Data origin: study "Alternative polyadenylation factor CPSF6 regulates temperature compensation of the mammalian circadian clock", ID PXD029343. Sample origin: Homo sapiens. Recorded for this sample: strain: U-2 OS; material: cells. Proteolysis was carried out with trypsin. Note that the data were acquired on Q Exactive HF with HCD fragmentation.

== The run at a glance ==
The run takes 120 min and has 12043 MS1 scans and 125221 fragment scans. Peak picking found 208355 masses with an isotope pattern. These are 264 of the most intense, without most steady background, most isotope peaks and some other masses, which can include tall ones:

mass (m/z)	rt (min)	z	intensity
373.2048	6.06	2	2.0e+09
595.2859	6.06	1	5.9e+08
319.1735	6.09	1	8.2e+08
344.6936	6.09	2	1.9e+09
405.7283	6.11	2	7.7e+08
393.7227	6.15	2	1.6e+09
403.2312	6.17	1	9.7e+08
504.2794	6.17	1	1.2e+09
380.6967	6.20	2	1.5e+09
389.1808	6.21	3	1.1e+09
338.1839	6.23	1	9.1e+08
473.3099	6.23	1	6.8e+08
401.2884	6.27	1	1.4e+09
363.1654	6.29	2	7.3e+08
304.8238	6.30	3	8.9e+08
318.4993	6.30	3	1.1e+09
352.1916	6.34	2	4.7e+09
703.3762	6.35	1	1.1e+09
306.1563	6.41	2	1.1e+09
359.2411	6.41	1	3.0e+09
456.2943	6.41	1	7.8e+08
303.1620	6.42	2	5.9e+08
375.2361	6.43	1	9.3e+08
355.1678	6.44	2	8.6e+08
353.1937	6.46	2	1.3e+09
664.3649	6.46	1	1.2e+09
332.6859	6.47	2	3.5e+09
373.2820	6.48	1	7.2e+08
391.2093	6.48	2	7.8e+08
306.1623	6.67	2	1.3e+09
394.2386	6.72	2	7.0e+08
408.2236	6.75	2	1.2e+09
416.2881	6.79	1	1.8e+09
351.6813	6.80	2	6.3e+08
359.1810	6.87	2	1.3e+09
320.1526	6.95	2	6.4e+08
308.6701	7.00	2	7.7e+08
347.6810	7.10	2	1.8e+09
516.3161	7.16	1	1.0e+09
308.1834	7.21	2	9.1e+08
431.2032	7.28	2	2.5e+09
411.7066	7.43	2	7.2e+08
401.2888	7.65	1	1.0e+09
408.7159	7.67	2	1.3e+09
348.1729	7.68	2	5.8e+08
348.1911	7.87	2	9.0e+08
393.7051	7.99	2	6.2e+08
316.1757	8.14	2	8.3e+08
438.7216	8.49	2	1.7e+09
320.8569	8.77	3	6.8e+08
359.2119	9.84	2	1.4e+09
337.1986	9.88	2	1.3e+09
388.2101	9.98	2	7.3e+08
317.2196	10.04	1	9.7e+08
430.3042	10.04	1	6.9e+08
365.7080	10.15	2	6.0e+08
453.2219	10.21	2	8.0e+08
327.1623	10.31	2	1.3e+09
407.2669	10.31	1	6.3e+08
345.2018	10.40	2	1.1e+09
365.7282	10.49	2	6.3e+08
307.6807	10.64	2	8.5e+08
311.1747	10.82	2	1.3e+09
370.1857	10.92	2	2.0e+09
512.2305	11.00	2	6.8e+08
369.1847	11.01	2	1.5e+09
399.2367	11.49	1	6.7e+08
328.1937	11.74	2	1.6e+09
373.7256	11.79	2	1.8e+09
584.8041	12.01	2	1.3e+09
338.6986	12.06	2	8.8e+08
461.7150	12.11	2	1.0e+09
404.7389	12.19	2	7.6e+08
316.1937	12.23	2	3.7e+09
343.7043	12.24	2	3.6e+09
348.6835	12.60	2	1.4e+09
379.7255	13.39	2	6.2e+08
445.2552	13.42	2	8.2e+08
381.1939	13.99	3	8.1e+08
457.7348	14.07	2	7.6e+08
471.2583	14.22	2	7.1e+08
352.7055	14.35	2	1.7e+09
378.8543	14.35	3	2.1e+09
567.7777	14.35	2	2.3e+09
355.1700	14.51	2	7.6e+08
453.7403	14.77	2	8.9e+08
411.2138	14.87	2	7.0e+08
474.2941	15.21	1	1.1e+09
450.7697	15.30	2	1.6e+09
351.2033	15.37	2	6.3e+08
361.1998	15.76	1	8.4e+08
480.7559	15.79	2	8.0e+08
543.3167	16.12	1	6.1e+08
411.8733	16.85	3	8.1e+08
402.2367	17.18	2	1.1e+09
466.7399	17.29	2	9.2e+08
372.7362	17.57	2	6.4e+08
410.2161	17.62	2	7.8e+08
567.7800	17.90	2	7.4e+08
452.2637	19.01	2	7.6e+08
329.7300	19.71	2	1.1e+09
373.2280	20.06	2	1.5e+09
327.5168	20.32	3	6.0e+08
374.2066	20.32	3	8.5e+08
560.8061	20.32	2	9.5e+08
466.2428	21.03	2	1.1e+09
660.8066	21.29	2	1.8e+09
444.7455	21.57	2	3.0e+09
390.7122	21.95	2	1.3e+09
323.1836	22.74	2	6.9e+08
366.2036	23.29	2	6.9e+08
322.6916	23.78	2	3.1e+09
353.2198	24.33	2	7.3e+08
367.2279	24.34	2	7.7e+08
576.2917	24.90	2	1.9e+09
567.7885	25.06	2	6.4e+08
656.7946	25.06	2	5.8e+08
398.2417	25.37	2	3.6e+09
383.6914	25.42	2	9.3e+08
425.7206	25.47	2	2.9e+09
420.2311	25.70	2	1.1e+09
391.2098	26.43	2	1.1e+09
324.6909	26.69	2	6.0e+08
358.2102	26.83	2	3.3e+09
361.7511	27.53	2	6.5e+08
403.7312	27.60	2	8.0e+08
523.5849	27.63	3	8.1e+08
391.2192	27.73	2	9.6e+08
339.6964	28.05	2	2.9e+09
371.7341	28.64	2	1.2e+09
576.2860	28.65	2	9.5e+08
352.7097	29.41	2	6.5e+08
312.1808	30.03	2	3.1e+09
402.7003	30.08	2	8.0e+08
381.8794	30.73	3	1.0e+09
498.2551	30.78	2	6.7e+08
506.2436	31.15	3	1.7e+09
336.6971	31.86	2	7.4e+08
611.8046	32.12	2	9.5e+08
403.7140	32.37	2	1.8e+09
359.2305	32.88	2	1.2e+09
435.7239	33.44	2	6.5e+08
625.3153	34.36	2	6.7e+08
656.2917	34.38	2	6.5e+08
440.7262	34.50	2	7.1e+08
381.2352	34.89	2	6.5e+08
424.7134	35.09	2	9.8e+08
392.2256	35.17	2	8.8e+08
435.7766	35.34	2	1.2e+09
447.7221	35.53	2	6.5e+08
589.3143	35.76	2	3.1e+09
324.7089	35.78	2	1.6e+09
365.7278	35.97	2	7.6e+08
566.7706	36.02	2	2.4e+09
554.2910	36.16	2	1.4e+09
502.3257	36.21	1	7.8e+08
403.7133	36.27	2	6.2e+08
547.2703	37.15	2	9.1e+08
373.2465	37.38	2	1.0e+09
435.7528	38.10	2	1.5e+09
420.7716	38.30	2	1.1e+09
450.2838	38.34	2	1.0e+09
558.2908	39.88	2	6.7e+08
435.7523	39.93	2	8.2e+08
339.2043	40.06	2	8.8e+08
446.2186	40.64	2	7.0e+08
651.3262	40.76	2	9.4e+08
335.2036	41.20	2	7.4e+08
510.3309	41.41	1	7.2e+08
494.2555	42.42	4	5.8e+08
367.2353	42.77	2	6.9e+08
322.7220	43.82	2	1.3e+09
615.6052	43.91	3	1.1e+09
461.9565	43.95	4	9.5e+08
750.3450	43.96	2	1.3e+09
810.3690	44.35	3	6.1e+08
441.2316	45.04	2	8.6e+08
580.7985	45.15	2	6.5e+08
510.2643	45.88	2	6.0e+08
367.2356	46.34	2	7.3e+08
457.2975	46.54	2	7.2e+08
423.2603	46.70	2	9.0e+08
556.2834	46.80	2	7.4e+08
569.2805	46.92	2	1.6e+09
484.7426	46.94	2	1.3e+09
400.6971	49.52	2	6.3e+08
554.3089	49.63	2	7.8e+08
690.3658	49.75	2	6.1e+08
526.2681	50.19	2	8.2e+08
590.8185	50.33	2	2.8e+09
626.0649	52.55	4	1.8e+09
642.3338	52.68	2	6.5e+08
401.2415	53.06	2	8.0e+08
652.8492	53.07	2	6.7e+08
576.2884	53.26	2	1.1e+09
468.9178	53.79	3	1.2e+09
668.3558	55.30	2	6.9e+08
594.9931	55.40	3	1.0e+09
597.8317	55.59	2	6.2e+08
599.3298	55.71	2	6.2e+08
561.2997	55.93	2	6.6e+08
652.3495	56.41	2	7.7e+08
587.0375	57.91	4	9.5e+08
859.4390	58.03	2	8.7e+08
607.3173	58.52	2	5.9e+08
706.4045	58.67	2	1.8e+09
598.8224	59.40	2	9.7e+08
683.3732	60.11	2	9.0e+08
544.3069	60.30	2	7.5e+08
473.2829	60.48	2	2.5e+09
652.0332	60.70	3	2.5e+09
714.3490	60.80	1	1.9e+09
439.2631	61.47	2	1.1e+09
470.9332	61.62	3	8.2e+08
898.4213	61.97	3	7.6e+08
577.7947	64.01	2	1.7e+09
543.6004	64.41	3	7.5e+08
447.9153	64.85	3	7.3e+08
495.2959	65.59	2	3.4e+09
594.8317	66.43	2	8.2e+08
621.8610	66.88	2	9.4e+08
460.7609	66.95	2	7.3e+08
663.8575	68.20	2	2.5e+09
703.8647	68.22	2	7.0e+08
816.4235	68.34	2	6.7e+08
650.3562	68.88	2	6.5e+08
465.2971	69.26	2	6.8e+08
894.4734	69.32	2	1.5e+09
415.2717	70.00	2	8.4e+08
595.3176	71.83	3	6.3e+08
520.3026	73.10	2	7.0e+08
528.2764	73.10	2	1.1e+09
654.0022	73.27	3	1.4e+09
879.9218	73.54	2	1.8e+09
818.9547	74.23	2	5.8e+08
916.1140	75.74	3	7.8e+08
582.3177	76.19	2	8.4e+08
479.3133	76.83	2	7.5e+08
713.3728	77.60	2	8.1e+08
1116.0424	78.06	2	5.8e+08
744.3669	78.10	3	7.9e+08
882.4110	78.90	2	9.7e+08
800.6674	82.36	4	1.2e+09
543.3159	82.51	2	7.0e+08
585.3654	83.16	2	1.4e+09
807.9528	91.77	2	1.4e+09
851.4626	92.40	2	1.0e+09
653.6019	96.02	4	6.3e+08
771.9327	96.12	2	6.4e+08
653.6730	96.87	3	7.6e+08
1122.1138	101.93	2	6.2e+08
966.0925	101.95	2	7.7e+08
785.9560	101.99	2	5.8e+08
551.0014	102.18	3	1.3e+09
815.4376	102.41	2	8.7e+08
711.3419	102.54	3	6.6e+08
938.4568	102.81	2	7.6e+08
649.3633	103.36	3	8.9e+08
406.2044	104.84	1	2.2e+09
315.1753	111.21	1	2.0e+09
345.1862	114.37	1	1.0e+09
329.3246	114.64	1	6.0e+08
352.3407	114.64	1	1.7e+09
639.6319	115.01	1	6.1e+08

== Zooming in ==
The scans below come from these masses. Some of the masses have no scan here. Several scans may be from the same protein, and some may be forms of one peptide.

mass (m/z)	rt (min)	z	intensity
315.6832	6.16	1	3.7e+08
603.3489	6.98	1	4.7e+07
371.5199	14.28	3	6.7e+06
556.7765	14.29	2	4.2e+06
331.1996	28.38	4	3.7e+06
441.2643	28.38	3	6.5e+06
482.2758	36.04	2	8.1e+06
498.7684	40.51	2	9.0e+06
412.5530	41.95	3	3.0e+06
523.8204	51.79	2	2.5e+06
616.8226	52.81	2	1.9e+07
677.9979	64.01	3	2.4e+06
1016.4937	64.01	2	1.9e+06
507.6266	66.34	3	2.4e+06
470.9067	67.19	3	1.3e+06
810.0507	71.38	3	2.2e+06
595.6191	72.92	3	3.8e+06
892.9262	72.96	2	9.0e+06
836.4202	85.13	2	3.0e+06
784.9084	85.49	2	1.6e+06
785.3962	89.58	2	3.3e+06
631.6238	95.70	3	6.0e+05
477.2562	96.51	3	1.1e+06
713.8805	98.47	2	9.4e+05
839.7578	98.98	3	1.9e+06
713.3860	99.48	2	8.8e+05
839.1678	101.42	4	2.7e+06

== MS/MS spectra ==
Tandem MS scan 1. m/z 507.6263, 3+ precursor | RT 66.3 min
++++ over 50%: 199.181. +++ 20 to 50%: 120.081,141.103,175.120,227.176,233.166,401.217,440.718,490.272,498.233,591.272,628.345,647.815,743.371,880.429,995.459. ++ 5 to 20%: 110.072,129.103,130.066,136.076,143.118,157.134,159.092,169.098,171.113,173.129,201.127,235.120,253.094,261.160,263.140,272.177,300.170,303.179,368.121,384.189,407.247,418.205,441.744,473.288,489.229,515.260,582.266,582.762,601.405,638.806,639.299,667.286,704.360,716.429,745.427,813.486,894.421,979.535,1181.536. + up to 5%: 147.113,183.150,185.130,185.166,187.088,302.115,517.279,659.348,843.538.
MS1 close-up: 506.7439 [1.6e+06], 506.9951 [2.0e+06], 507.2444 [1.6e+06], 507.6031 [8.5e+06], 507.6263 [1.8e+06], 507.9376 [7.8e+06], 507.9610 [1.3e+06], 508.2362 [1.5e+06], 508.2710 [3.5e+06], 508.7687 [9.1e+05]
Hits:
  FLAPLPHEVTQLR, 70%
From: SH3 and PX domain-containing protein 2B (SH3PXD2B, A1X283), if the peptide is right
Annotation:
m/z 110.072: Imm-H
m/z 120.081: Imm-F
m/z 175.120: y1
m/z 233.166: a2
m/z 261.160: b2
m/z 441.744: y7^2
m/z 490.272: y8^2
m/z 745.427: y6
m/z 979.535: y8

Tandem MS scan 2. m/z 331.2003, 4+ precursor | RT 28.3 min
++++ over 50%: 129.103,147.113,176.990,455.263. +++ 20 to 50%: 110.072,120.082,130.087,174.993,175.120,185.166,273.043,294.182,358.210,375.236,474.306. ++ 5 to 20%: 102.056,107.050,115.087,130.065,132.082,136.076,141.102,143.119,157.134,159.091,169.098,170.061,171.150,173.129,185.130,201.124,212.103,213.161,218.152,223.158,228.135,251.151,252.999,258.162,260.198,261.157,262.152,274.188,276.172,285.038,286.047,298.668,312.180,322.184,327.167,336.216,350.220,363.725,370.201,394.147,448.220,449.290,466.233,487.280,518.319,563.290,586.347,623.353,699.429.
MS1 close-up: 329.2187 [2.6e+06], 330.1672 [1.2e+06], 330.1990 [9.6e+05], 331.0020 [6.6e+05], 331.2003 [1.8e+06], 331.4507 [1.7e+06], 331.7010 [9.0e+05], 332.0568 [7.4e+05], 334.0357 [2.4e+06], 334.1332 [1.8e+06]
Hits:
  IVVHLHPAPPNK, 99%
From: Vacuolar protein-sorting-associated protein 36 (VPS36, Q86VN1)
Annotation:
m/z 110.072: Imm-H
m/z 129.103: y1-18
m/z 130.087: y1-17
m/z 147.113: y1
m/z 185.166: a2
m/z 213.161: b2
m/z 228.135: y4^2
m/z 261.157: y2
m/z 312.180: y6^2
m/z 350.220: b6^2
m/z 358.210: y3
m/z 449.290: b4
m/z 455.263: y4
m/z 487.280: int(VHLH)
m/z 623.353: y6
m/z 699.429: b6

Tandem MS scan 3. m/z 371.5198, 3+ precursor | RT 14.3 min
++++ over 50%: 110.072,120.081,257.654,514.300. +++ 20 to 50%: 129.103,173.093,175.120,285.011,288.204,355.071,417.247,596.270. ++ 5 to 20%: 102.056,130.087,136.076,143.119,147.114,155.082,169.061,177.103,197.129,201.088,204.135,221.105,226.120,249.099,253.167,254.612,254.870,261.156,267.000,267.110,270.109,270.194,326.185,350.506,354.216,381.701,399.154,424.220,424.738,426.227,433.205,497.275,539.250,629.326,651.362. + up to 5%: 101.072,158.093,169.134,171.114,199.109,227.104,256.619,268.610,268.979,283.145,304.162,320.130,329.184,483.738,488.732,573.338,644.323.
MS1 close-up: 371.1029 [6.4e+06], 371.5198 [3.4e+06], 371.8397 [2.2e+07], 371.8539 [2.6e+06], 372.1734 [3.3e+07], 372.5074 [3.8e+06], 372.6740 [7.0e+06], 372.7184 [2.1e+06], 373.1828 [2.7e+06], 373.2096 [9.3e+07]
Hits:
  AEPDHM(+15.99)VLGK, 90%
From: Isoleucine--tRNA ligase, cytoplasmic (IARS1, P41252)
Annotation:
m/z 102.056: Imm-E
m/z 110.072: Imm-H
m/z 129.103: y1-18
m/z 130.087: y1-17
m/z 147.114: y1
m/z 173.093: a2
m/z 201.088: b2
m/z 204.135: y2

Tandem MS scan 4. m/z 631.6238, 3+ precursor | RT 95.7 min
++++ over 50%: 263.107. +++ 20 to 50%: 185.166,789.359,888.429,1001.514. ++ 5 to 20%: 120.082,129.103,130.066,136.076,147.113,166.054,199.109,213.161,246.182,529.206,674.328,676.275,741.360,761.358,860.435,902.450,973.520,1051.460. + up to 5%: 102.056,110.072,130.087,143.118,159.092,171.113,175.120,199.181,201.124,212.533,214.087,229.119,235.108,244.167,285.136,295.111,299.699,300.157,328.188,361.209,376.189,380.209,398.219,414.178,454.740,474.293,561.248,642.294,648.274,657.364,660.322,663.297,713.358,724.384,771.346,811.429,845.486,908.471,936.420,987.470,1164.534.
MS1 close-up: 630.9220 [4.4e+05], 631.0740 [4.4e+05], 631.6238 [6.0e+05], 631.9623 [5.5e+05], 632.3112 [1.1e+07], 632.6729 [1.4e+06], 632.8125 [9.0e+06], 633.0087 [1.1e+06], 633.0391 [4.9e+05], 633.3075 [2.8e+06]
Hits:
  ADIFM(+15.99)FDEPSSYLDVK, 90%
From: ATP-binding cassette sub-family E member 1 (ABCE1, P61221)
Annotation:
m/z 102.056: Imm-E
m/z 120.082: Imm-F
m/z 129.103: y1-18
m/z 130.087: y1-17
m/z 136.076: Imm-Y
m/z 147.113: y1
m/z 246.182: y2
m/z 300.157: b3
m/z 361.209: y3
m/z 454.740: y8^2
m/z 474.293: y4
m/z 724.384: y6
m/z 811.429: y7
m/z 908.471: y8

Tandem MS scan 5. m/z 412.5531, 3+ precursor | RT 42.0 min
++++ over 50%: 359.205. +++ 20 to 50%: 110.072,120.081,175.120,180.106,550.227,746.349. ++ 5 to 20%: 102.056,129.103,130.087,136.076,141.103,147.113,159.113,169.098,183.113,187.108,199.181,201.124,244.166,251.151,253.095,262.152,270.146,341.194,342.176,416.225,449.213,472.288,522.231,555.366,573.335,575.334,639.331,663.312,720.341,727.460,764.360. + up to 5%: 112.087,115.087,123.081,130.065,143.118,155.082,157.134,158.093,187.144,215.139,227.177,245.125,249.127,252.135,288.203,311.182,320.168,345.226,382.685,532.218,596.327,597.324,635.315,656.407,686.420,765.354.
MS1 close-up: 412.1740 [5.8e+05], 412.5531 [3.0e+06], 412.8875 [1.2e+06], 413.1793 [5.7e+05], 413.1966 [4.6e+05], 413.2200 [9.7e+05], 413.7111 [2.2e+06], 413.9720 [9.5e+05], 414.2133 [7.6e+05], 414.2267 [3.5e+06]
Hits:
  ES(-18.01)VDHLTIPSR, 35%
  ESVD(-18.01)HLTIPSR, 35%
  E(-18.01)SVDHLTIPSR, 20%
Positional isomers that this scan does not fully resolve.
From: Isoleucine--tRNA ligase, cytoplasmic (IARS1, P41252)
Annotation (top candidate):
m/z 102.056: a1
m/z 110.072: Imm-H
m/z 112.087: Imm-R-17
m/z 141.103: int(S(-18.01)V-28)
m/z 158.093: y1-17
m/z 169.098: int(S(-18.01)V)
m/z 175.120: y1
m/z 180.106: y3^2
m/z 187.144: int(LT-28)
m/z 215.139: int(LT)
m/z 245.125: y2-17
m/z 251.151: int(HL)
m/z 253.095: int(DH)
m/z 262.152: y2
m/z 270.146: a3
m/z 341.194: y3-18
m/z 342.176: y3-17
m/z 359.205: y3
m/z 382.685: b7^2
m/z 472.288: y4
m/z 522.231: a5
m/z 532.218: b5-18
m/z 550.227: b5
m/z 573.335: y5
m/z 635.315: a6
m/z 663.312: b6
m/z 686.420: y6
m/z 746.349: b7-18
m/z 764.360: b7

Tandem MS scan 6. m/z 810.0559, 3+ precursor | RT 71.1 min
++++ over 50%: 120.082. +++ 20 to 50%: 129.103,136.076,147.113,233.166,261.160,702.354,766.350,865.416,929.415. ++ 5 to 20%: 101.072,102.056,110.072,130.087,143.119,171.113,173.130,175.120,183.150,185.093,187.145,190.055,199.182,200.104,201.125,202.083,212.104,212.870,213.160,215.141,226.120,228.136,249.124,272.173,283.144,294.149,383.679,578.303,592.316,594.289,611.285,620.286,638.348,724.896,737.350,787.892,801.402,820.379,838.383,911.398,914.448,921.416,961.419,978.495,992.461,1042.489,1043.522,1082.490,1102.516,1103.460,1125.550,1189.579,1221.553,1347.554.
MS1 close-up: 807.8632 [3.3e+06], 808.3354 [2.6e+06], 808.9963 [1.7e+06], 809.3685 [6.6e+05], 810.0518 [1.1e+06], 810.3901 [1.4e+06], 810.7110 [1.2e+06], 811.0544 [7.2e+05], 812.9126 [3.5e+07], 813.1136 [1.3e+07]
Hits:
  FISGSM(+15.99)AGATAQTFIYPM(+31.99)EVMK, 30%
  FISGSM(+15.99)AGATAQTFIYPMEVM(+31.99)K, 10%
Positional isomers that this scan does not fully resolve.
From: Mitochondrial adenyl nucleotide antiporter SLC25A24 (SLC25A24, Q6NUK1), if the peptide is right
Annotation (top candidate):
m/z 101.072: Imm-Q
m/z 102.056: Imm-E
m/z 120.082: Imm-F
m/z 129.103: y1-18
m/z 130.087: y1-17
m/z 136.076: Imm-Y
m/z 147.113: y1
m/z 173.130: int(IS-28)
m/z 200.104: int(AQ)
m/z 201.125: int(IS)
m/z 233.166: a2
m/z 249.124: int(TF)
m/z 261.160: b2
m/z 383.679: y6^2
m/z 766.350: y6
m/z 820.379: b9-18
m/z 838.383: b9
m/z 911.398: y7-18
m/z 921.416: b10-18
m/z 929.415: y7
m/z 992.461: b11-18
m/z 1042.489: y8
m/z 1189.579: y9
m/z 1221.553: b13-18

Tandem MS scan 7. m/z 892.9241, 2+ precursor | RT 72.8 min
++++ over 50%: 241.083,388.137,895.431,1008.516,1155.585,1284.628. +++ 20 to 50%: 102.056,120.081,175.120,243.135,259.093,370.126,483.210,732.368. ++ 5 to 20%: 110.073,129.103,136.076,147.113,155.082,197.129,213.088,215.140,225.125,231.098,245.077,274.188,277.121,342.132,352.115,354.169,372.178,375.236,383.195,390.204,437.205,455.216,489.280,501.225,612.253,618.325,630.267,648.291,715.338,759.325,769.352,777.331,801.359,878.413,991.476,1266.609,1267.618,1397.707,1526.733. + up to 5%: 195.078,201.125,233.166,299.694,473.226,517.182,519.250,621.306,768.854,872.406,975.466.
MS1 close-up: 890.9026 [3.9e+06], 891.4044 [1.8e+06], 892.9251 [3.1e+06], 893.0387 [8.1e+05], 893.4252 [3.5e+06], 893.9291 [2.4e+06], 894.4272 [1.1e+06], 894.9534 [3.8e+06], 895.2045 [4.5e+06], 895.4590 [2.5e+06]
Hits:
  EEEIEFLYNENTVR, 99%
From: Isoleucine--tRNA ligase, cytoplasmic (IARS1, P41252)
Annotation:
m/z 102.056: a1
m/z 120.081: Imm-F
m/z 136.076: Imm-Y
m/z 175.120: y1
m/z 201.125: int(TV)
m/z 215.140: int(EI-28)
m/z 225.125: int(EI-18)
m/z 231.098: a2
m/z 241.083: b2-18
m/z 243.135: int(EI)
m/z 259.093: b2
m/z 274.188: y2
m/z 277.121: int(EF)
m/z 354.169: int(EEI-18)
m/z 370.126: b3-18
m/z 372.178: int(EEI)
m/z 375.236: y3
m/z 388.137: b3
m/z 390.204: int(IEF)
m/z 473.226: a4
m/z 483.210: b4-18
m/z 489.280: y4
m/z 501.225: b4
m/z 519.250: int(EIEF)
m/z 612.253: b5-18
m/z 618.325: y5
m/z 630.267: b5
m/z 715.338: y6-17
m/z 732.368: y6
m/z 759.325: b6-18
m/z 777.331: b6
m/z 872.406: b7-18
m/z 878.413: y7-17
m/z 895.431: y7
m/z 1008.516: y8
m/z 1155.585: y9
m/z 1266.609: y10-18
m/z 1267.618: y10-17
m/z 1284.628: y10
m/z 1397.707: y11

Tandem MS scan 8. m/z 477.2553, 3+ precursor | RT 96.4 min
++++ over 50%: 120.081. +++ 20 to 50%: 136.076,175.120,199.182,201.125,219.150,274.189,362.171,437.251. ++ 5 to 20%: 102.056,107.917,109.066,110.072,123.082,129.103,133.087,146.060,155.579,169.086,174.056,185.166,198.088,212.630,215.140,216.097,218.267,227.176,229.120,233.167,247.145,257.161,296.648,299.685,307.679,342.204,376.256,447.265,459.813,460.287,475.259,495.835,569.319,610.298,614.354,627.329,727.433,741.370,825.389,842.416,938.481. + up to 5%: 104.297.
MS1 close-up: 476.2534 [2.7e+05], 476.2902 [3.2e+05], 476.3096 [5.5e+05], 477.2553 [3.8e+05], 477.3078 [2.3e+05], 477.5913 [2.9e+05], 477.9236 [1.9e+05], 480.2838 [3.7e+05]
Hits:
  FVDILTNW(+3.99)YVR, 90%
From: Isoleucine--tRNA ligase, cytoplasmic (IARS1, P41252)
Annotation:
m/z 120.081: Imm-F
m/z 136.076: Imm-Y
m/z 175.120: y1
m/z 198.088: int(TN-18)
m/z 199.182: int(IL-28)
m/z 201.125: int(DI-28)
m/z 215.140: int(LT)
m/z 216.097: int(TN)
m/z 219.150: a2
m/z 227.176: int(IL)
m/z 229.120: int(DI)
m/z 247.145: b2
m/z 257.161: y2-17
m/z 274.189: y2
m/z 342.204: int(DIL)
m/z 362.171: b3
m/z 437.251: y3
m/z 447.265: a4
m/z 475.259: b4
m/z 610.298: y4-17
m/z 627.329: y4
m/z 741.370: y5
m/z 825.389: y6-17
m/z 842.416: y6
m/z 938.481: y7-17

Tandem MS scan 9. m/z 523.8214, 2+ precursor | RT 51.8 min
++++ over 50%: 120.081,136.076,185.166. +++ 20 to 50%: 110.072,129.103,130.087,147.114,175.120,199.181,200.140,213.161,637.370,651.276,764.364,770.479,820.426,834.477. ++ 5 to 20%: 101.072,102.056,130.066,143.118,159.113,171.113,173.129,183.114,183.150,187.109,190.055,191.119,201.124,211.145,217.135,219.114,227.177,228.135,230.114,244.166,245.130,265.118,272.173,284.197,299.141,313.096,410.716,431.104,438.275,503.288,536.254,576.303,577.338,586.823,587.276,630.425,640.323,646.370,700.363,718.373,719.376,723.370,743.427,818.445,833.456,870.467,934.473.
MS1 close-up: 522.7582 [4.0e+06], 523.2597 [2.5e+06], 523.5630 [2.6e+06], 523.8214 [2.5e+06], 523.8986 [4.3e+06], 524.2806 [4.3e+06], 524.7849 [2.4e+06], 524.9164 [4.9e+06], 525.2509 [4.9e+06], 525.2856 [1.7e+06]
Hits:
  LVGM(+15.99)SVLLAK, 90%
From: Vacuolar protein-sorting-associated protein 36 (VPS36, Q86VN1)
Annotation:
m/z 129.103: y1-18
m/z 130.087: y1-17
m/z 147.114: y1
m/z 185.166: a2
m/z 200.140: y2-18
m/z 201.124: y2-17
m/z 213.161: b2
m/z 630.425: y6
m/z 770.479: y8-64
m/z 834.477: y8

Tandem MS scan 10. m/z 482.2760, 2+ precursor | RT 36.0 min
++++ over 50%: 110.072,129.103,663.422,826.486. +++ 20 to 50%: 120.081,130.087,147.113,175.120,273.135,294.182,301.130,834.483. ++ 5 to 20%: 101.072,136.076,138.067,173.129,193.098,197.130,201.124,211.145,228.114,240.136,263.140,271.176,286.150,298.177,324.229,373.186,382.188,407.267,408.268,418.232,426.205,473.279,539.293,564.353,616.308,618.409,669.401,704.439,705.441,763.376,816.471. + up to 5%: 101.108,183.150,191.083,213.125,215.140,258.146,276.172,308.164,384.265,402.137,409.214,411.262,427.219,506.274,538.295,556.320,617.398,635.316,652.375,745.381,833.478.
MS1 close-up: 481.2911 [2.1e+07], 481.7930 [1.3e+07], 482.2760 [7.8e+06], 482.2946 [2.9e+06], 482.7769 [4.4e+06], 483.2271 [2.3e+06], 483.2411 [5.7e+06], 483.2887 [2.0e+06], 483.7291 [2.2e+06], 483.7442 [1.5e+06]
Hits:
  HYVYIIR, 99%
From: SH3 and PX domain-containing protein 2B (SH3PXD2B, A1X283)
Annotation:
m/z 110.072: Imm-H
m/z 136.076: Imm-Y
m/z 175.120: y1
m/z 263.140: int(YV)
m/z 271.176: y2-17
m/z 273.135: a2
m/z 301.130: b2
m/z 382.188: b3-18
m/z 384.265: y3-17
m/z 426.205: int(YVY)
m/z 564.353: y4
m/z 663.422: y5
m/z 826.486: y6

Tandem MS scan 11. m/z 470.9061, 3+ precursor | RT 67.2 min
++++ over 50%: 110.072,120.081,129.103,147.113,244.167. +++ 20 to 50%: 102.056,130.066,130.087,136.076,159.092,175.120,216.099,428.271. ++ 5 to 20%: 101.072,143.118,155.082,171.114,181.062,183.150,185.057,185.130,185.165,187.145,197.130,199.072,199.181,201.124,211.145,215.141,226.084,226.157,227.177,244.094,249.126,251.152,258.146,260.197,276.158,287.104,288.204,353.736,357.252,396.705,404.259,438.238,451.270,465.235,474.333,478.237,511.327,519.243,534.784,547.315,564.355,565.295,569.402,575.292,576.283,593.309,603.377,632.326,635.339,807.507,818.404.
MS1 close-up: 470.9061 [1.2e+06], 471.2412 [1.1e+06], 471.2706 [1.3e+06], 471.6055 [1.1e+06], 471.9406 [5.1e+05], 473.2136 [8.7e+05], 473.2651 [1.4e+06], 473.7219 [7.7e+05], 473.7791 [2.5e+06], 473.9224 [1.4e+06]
Hits:
  QDVLHWLNEEK, 99%
From: Serine/threonine-protein phosphatase 6 regulatory subunit 2 (PPP6R2, O75170)
Annotation:
m/z 101.072: a1
m/z 102.056: Imm-E
m/z 110.072: Imm-H
m/z 129.103: y1-18
m/z 130.066: y2-17^2
m/z 130.087: y1-17
m/z 147.113: y1
m/z 159.092: Imm-W
m/z 216.099: a2
m/z 226.084: b2-18
m/z 244.094: b2
m/z 258.146: y2-18
m/z 276.158: y2
m/z 438.238: b4-18
m/z 465.235: precursor-17^3
m/z 478.237: y7^2
m/z 519.243: y4
m/z 534.784: y8^2
m/z 575.292: b5-18
m/z 576.283: b5-17
m/z 593.309: b5
m/z 632.326: y5
m/z 818.404: y6

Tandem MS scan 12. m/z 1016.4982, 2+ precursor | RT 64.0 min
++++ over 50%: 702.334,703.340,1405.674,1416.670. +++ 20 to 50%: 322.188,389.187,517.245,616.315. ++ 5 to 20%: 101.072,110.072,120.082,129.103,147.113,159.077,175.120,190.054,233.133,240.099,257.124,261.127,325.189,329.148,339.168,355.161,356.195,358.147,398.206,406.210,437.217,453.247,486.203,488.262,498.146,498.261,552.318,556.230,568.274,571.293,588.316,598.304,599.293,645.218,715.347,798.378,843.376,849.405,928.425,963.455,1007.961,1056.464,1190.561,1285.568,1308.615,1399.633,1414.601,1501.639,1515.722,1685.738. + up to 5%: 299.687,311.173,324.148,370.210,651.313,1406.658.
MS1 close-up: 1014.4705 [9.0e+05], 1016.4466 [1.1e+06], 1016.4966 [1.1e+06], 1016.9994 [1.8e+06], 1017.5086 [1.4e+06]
Hits:
  M(+15.99)LQQVPENINFPAEEEK, 99%
From: Isoleucine--tRNA ligase, cytoplasmic (IARS1, P41252)
Annotation:
m/z 101.072: Imm-Q
m/z 120.082: Imm-F
m/z 129.103: y1-18
m/z 147.113: y1
m/z 233.133: a2
m/z 257.124: int(QQ)
m/z 261.127: b2
m/z 325.189: b3-64
m/z 356.195: int(QQV)
m/z 370.210: int(LQQ)
m/z 389.187: b3
m/z 453.247: b4-64
m/z 517.245: b4
m/z 552.318: b5-64
m/z 556.230: int(PAEEE)
m/z 568.274: int(PENIN)
m/z 588.316: a5
m/z 598.304: b5-18
m/z 599.293: b5-17
m/z 616.315: b5
m/z 651.313: y11-18^2
m/z 702.334: y6
m/z 715.347: int(PENINF)
m/z 849.405: y7
m/z 963.455: y8
m/z 1190.561: y10
m/z 1399.633: y12-17
m/z 1416.670: y12

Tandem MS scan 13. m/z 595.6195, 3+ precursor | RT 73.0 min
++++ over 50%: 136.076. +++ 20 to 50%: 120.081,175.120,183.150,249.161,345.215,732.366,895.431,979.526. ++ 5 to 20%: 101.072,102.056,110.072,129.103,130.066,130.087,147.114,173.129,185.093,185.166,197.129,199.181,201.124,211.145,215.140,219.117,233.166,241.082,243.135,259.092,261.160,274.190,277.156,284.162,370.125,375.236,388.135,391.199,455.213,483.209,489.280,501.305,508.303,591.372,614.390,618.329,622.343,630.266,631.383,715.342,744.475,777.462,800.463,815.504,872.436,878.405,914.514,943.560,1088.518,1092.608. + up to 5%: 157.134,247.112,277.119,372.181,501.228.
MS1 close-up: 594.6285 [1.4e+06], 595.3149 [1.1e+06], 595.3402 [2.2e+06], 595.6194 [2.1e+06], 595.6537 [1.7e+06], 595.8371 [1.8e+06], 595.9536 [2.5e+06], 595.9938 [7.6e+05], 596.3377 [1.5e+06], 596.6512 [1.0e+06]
The same neutral mass as scan 7, at another charge and at about the same time. The peaks in common include scan 7's b5, y1, y2, y3, y4, y5, y6 and y7.
Hits:
  EEEIEFLYNENTVR, 99%
From: Isoleucine--tRNA ligase, cytoplasmic (IARS1, P41252)
Annotation:
m/z 102.056: a1
m/z 120.081: Imm-F
m/z 136.076: Imm-Y
m/z 173.129: int(TV-28)
m/z 175.120: y1
m/z 201.124: int(TV)
m/z 215.140: int(EI-28)
m/z 233.166: int(FL-28)
m/z 241.082: b2-18
m/z 243.135: int(EI)
m/z 249.161: int(LY-28)
m/z 259.092: b2
m/z 261.160: int(FL)
m/z 274.190: y2
m/z 277.119: int(EF)
m/z 277.156: int(LY)
m/z 370.125: b3-18
m/z 372.181: int(EEI)
m/z 375.236: y3
m/z 388.135: b3
m/z 391.199: int(LYN)
m/z 483.209: b4-18
m/z 489.280: y4
m/z 501.228: b4
m/z 618.329: y5
m/z 630.266: b5
m/z 715.342: y6-17
m/z 732.366: y6
m/z 878.405: y7-17
m/z 895.431: y7

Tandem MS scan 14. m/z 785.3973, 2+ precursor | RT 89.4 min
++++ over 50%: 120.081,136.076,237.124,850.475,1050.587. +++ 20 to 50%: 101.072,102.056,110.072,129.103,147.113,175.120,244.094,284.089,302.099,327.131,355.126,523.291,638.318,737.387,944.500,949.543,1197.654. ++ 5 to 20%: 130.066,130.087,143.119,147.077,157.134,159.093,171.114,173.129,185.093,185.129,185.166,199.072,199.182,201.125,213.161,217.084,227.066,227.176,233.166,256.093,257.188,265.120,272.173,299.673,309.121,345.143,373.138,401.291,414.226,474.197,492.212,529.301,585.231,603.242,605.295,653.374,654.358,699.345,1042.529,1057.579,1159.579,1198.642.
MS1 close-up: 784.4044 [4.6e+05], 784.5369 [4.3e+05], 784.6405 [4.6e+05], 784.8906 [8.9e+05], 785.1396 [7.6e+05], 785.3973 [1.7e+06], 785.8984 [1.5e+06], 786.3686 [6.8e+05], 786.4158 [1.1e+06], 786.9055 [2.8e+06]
Hits:
  EN(+0.98)GAFTVLVDNYVK, 95%
From: Isoleucine--tRNA ligase, cytoplasmic (IARS1, P41252)
Annotation:
m/z 102.056: a1
m/z 120.081: Imm-F
m/z 129.103: y1-18
m/z 130.087: y1-17
m/z 136.076: Imm-Y
m/z 147.113: y1
m/z 173.129: int(TV-28)
m/z 185.166: int(VL-28)
m/z 201.125: int(TV)
m/z 213.161: int(VL)
m/z 217.084: a2
m/z 227.066: b2-18
m/z 244.094: int(N(+0.98)GA)
m/z 284.089: b3-18
m/z 302.099: b3
m/z 345.143: a4
m/z 355.126: b4-18
m/z 373.138: b4
m/z 492.212: int(VDNY)
m/z 523.291: y4
m/z 603.242: b6-18
m/z 638.318: y5
m/z 654.358: y12-18^2
m/z 737.387: y6
m/z 850.475: y7
m/z 949.543: y8
m/z 1050.587: y9
m/z 1197.654: y10

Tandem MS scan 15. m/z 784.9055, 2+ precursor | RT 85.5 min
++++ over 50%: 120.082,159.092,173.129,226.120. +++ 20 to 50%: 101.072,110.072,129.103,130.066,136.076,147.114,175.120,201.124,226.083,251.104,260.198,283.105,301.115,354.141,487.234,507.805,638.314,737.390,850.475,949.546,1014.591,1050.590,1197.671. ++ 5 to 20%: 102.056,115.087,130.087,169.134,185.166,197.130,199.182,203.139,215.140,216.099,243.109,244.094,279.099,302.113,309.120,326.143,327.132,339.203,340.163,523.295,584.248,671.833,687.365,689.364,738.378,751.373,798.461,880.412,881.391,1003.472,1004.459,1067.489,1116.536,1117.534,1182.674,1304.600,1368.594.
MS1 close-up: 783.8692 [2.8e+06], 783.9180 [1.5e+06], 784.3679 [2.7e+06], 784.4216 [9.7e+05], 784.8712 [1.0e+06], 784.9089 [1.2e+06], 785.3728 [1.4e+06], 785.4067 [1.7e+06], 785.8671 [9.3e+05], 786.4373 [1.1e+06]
Compared with scan 14, the neutral mass is about 0.98 Da lighter. The peaks in common include scan 14's y1, y4, y5, y6, y7, y8, y9 and y10. Moved by the same mass: scan 14's b3 to 301.115.
Hits:
  ENGAFTVLVDNYVK, 99%
From: Isoleucine--tRNA ligase, cytoplasmic (IARS1, P41252)
Annotation:
m/z 102.056: a1
m/z 120.082: Imm-F
m/z 129.103: y1-18
m/z 130.087: y1-17
m/z 136.076: Imm-Y
m/z 147.114: y1
m/z 216.099: a2
m/z 226.083: b2-18
m/z 243.109: int(NGA)
m/z 244.094: b2
m/z 283.105: b3-18
m/z 301.115: b3
m/z 354.141: b4-18
m/z 523.295: y4
m/z 638.314: y5
m/z 737.390: y6
m/z 850.475: y7
m/z 949.546: y8
m/z 1050.590: y9
m/z 1197.671: y10

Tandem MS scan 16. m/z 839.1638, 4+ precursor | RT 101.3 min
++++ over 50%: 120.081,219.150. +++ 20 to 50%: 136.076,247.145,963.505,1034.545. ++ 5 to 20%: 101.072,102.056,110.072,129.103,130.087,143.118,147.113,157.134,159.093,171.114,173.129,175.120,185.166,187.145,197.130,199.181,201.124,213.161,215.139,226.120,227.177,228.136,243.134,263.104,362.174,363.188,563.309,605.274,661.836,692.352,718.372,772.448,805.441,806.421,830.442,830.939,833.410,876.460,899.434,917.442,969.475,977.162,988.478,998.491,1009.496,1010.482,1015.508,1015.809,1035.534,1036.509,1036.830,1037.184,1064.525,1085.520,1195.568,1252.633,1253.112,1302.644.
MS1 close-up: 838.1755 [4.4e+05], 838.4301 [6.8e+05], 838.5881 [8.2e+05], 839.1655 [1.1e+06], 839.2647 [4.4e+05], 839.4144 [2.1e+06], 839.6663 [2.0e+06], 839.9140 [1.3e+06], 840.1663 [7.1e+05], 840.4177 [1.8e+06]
Hits:
  VFDSGVM(+15.99)VIELQSHKEEEM(+15.99)VASALETVSEK, 90%
From: Vacuolar protein-sorting-associated protein 36 (VPS36, Q86VN1)
Annotation:
m/z 101.072: Imm-Q
m/z 102.056: Imm-E
m/z 110.072: Imm-H
m/z 120.081: Imm-F
m/z 129.103: y1-18
m/z 130.087: y1-17
m/z 143.118: int(VA-28)
m/z 147.113: y1
m/z 171.114: int(VA)
m/z 173.129: int(TV-28)
m/z 185.166: int(VI-28)
m/z 201.124: int(TV)
m/z 213.161: int(VI)
m/z 215.139: int(IE-28)
m/z 219.150: a2
m/z 243.134: int(IE)
m/z 247.145: b2
m/z 263.104: int(FD)
m/z 362.174: b3
m/z 363.188: y3
m/z 563.309: y5
m/z 692.352: y6
m/z 805.441: y7
m/z 876.460: y8
m/z 899.434: b16-18^2
m/z 963.505: y9
m/z 1010.482: y18^2
m/z 1034.545: y10
m/z 1036.509: y28^3
m/z 1085.520: y29^3
m/z 1195.568: y21^2

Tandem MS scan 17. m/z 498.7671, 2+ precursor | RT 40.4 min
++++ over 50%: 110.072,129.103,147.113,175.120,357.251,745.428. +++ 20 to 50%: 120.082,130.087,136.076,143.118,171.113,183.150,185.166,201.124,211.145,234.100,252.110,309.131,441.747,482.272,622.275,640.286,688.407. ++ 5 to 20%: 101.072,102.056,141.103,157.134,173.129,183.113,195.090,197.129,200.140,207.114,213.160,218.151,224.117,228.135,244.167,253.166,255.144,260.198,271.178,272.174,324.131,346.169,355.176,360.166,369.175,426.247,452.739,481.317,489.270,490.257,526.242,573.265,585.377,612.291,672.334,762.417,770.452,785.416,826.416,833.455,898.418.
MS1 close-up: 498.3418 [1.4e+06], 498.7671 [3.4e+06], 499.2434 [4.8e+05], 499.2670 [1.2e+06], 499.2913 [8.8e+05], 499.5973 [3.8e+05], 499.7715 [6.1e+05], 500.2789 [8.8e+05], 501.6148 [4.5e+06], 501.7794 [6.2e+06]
Hits:
  VAELM(+15.99)VYR, 45%
From: TELO2-interacting protein 1 homolog (TTI1, O43156), if the peptide is right
Annotation:
m/z 102.056: Imm-E
m/z 136.076: Imm-Y
m/z 143.118: a2
m/z 171.113: b2
m/z 175.120: y1
m/z 490.257: precursor-17^2
m/z 762.417: y6-64
m/z 826.416: y6
m/z 833.455: y7-64

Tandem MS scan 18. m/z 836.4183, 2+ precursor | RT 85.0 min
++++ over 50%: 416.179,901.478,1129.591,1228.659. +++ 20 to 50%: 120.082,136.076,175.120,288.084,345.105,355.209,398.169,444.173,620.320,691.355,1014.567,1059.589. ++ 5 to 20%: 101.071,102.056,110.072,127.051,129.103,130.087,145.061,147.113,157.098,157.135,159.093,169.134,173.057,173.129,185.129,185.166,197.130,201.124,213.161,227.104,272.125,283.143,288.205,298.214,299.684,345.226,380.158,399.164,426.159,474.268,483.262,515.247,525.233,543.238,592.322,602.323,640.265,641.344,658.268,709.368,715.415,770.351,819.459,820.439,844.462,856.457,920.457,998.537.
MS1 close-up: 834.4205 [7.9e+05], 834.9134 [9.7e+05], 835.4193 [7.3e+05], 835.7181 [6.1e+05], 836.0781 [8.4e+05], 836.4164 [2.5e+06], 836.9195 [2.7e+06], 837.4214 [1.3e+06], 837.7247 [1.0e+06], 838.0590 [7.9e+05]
Hits:
  N(+0.98)GDGVVDIGELQEGLR, 99%
From: Mitochondrial adenyl nucleotide antiporter SLC25A24 (SLC25A24, Q6NUK1)
Annotation:
m/z 101.071: Imm-Q
m/z 102.056: Imm-E
m/z 129.103: int(GV-28)
m/z 145.061: a2
m/z 157.098: int(GV)
m/z 173.057: b2
m/z 175.120: y1
m/z 272.125: int(DGV)
m/z 288.084: b3
m/z 288.205: y2
m/z 345.105: b4
m/z 345.226: y3
m/z 416.179: a5
m/z 426.159: b5-18
m/z 444.173: b5
m/z 474.268: y4
m/z 515.247: a6
m/z 525.233: b6-18
m/z 543.238: b6
m/z 602.323: y5
m/z 640.265: b7-18
m/z 658.268: b7
m/z 715.415: y6
m/z 844.462: y7
m/z 901.478: y8
m/z 1014.567: y9
m/z 1129.591: y10
m/z 1228.659: y11

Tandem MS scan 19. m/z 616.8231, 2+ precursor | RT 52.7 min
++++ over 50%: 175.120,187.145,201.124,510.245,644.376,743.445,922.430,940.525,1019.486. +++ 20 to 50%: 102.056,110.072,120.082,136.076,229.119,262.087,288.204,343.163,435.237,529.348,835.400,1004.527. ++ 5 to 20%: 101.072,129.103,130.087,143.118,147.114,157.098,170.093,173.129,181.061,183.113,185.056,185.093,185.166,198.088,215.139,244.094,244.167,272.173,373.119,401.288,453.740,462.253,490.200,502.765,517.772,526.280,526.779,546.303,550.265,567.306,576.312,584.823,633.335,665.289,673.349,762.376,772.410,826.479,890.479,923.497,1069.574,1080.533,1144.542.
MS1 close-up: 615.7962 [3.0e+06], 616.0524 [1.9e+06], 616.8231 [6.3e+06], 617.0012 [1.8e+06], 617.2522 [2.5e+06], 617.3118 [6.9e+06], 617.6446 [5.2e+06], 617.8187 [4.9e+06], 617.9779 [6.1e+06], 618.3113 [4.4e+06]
Hits:
  VENM(+15.99)VDQLLR, 99%
From: Isoleucine--tRNA ligase, cytoplasmic (IARS1, P41252)
Annotation:
m/z 101.072: Imm-Q
m/z 102.056: Imm-E
m/z 175.120: y1
m/z 201.124: a2
m/z 229.119: b2
m/z 288.204: y2
m/z 343.163: b3
m/z 401.288: y3
m/z 490.200: b4
m/z 502.765: y8^2
m/z 529.348: y4
m/z 584.823: precursor-64^2
m/z 644.376: y5
m/z 743.445: y6
m/z 826.479: y7-64
m/z 890.479: y7
m/z 940.525: y8-64
m/z 1004.527: y8
m/z 1069.574: y9-64
Probable co-eluting peptide: TLPSGLDDYPR, 2+, precursor 617.31. Ions: b2 215.139, y2 272.173, y3 435.237, y4 550.265, y5 665.289, y7 835.400, y8 922.430, y9 1019.486

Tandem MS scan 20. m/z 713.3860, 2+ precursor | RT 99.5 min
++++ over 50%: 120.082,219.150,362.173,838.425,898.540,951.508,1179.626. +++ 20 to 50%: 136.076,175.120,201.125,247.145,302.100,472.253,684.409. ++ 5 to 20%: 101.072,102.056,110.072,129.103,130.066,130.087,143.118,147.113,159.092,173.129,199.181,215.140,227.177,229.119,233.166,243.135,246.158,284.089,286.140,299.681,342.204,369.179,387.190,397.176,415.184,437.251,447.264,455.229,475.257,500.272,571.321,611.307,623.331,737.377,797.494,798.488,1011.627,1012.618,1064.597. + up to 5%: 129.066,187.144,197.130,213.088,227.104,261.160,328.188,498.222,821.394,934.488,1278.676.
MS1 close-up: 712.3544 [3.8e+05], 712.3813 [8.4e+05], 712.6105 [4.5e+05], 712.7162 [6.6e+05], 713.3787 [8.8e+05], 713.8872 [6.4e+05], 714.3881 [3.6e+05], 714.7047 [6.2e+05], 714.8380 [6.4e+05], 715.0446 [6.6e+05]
Relative to scan 8, this peptide measures about 3.99 Da lighter. Recurring here: scan 8's b2, b3, b4, y1 and y3. Shifted by that mass: scan 8's y4 to 623.331, y5 to 737.377, y6 to 838.425.
Hits:
  FVDILTNWYVR, 99%
From: Isoleucine--tRNA ligase, cytoplasmic (IARS1, P41252)
Annotation:
m/z 120.082: Imm-F
m/z 136.076: Imm-Y
m/z 159.092: Imm-W
m/z 175.120: y1
m/z 187.144: int(LT-28)
m/z 197.130: int(LT-18)
m/z 199.181: int(IL-28)
m/z 201.125: int(DI-28)
m/z 215.140: int(LT)
m/z 219.150: a2
m/z 227.177: int(IL)
m/z 229.119: int(DI)
m/z 247.145: b2
m/z 328.188: int(VDI)
m/z 342.204: int(DIL)
m/z 362.173: b3
m/z 437.251: y3
m/z 447.264: a4
m/z 475.257: b4
m/z 623.331: y4
m/z 737.377: y5
m/z 821.394: y6-17
m/z 838.425: y6
m/z 934.488: y7-17
m/z 951.508: y7
m/z 1064.597: y8
m/z 1179.626: y9
m/z 1278.676: y10

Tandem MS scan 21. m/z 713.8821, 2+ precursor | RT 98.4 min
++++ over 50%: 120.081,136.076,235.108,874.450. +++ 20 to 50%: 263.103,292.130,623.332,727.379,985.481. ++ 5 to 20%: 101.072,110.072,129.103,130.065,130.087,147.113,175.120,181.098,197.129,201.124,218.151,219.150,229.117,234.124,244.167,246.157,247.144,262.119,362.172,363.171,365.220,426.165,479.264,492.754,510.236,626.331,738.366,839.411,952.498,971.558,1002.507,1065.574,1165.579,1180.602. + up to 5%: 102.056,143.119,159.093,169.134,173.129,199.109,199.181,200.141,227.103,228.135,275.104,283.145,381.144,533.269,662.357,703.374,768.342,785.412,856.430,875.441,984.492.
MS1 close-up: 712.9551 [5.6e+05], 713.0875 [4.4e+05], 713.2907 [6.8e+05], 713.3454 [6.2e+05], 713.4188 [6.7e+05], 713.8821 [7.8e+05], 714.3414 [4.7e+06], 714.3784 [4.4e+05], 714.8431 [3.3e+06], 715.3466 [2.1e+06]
Against scan 20, the neutral mass is about 0.99 Da heavier. Shared peaks include scan 20's b2, b3, y1 and y4. Shifted by that mass: scan 20's y5 to 738.366, y6 to 839.411, y7 to 952.498, y8 to 1065.574, y9 to 1180.602.
Hits:
  FVDILTN(+0.98)WYVR, 85%
From: Isoleucine--tRNA ligase, cytoplasmic (IARS1, P41252)
Annotation:
m/z 120.081: Imm-F
m/z 136.076: Imm-Y
m/z 159.093: Imm-W
m/z 175.120: y1
m/z 219.150: a2
m/z 247.144: b2
m/z 362.172: b3
m/z 623.332: y4
m/z 738.366: y5
m/z 839.411: y6
m/z 952.498: y7
m/z 1065.574: y8
m/z 1180.602: y9

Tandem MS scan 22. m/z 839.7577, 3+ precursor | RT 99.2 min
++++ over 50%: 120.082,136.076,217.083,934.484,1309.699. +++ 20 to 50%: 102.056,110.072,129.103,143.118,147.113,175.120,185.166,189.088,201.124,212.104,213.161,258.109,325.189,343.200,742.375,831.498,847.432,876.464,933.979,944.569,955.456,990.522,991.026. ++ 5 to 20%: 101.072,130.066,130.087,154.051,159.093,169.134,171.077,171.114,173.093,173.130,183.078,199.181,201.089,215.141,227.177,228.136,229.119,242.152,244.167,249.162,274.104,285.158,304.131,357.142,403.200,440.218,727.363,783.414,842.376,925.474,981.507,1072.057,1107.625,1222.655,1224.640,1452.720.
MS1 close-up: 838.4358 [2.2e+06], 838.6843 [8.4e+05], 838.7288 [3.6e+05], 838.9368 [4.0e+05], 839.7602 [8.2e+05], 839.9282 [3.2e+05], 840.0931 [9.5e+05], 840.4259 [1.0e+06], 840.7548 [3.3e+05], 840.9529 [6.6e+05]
Hits:
  SEGTYLN(+0.98)SVIESHTEFIFTTIK, 90%
From: Isoleucine--tRNA ligase, cytoplasmic (IARS1, P41252)
Annotation:
m/z 102.056: Imm-E
m/z 110.072: Imm-H
m/z 120.082: Imm-F
m/z 129.103: y1-18
m/z 130.087: y1-17
m/z 136.076: Imm-Y
m/z 147.113: y1
m/z 189.088: a2
m/z 217.083: b2
m/z 274.104: b3
m/z 357.142: b4-18
m/z 783.414: y13^2
m/z 876.464: y15^2
m/z 925.474: y16-17^2
m/z 933.979: y16^2
m/z 934.484: y16^2 iso1
m/z 981.507: y17-18^2
m/z 990.522: y17^2
m/z 991.026: y17^2 iso1
m/z 1072.057: y18^2
m/z 1452.720: y12

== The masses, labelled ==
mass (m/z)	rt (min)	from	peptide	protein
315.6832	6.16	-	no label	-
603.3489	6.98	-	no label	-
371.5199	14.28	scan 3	AEPDHM(+15.99)VLGK	IARS1
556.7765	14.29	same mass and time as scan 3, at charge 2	AEPDHM(+15.99)VLGK	IARS1
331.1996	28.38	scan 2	IVVHLHPAPPNK	VPS36
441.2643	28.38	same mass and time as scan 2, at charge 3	IVVHLHPAPPNK	VPS36
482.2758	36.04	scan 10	HYVYIIR	SH3PXD2B
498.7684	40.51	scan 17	VAELM(+15.99)VYR (only a guess)	TTI1, if the peptide is right
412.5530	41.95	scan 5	ES(-18.01)VDHLTIPSR (site uncertain)	IARS1
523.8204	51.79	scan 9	LVGM(+15.99)SVLLAK	VPS36
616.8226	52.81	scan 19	VENM(+15.99)VDQLLR	IARS1
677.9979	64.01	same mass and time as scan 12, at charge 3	M(+15.99)LQQVPENINFPAEEEK	IARS1
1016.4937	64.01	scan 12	M(+15.99)LQQVPENINFPAEEEK	IARS1
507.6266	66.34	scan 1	FLAPLPHEVTQLR (uncertain)	SH3PXD2B, if the peptide is right
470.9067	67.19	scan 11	QDVLHWLNEEK	PPP6R2
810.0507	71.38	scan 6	FISGSM(+15.99)AGATAQTFIYPM(+31.99)EVMK (only a guess)	SLC25A24, if the peptide is right
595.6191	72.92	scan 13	EEEIEFLYNENTVR	IARS1
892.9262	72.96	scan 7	EEEIEFLYNENTVR	IARS1
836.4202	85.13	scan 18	N(+0.98)GDGVVDIGELQEGLR	SLC25A24
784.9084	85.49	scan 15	ENGAFTVLVDNYVK	IARS1
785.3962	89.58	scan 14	EN(+0.98)GAFTVLVDNYVK	IARS1
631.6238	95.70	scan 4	ADIFM(+15.99)FDEPSSYLDVK	ABCE1
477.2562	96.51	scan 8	FVDILTNW(+3.99)YVR	IARS1
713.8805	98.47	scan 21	FVDILTN(+0.98)WYVR	IARS1
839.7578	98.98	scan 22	SEGTYLN(+0.98)SVIESHTEFIFTTIK	IARS1
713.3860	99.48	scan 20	FVDILTNWYVR	IARS1
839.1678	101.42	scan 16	VFDSGVM(+15.99)VIELQSHKEEEM(+15.99)VASALETVSEK	VPS36

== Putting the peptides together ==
- Scans 2, 9 and 16: 3 peptides of Vacuolar protein-sorting-associated protein 36 (VPS36, Q86VN1). These scans cover residues 82-93, 305-334 and 345-354 of its 386 residues.
- Scans 3, 5, 7, 8, 12, 13, 14, 15, 19, 20, 21 and 22: 8 peptides of Isoleucine--tRNA ligase, cytoplasmic (IARS1, P41252). These scans cover residues 1-17, 301-314, 419-428, 501-511, 673-686, 726-736, 894-903 and 1017-1038 of its 1262 residues.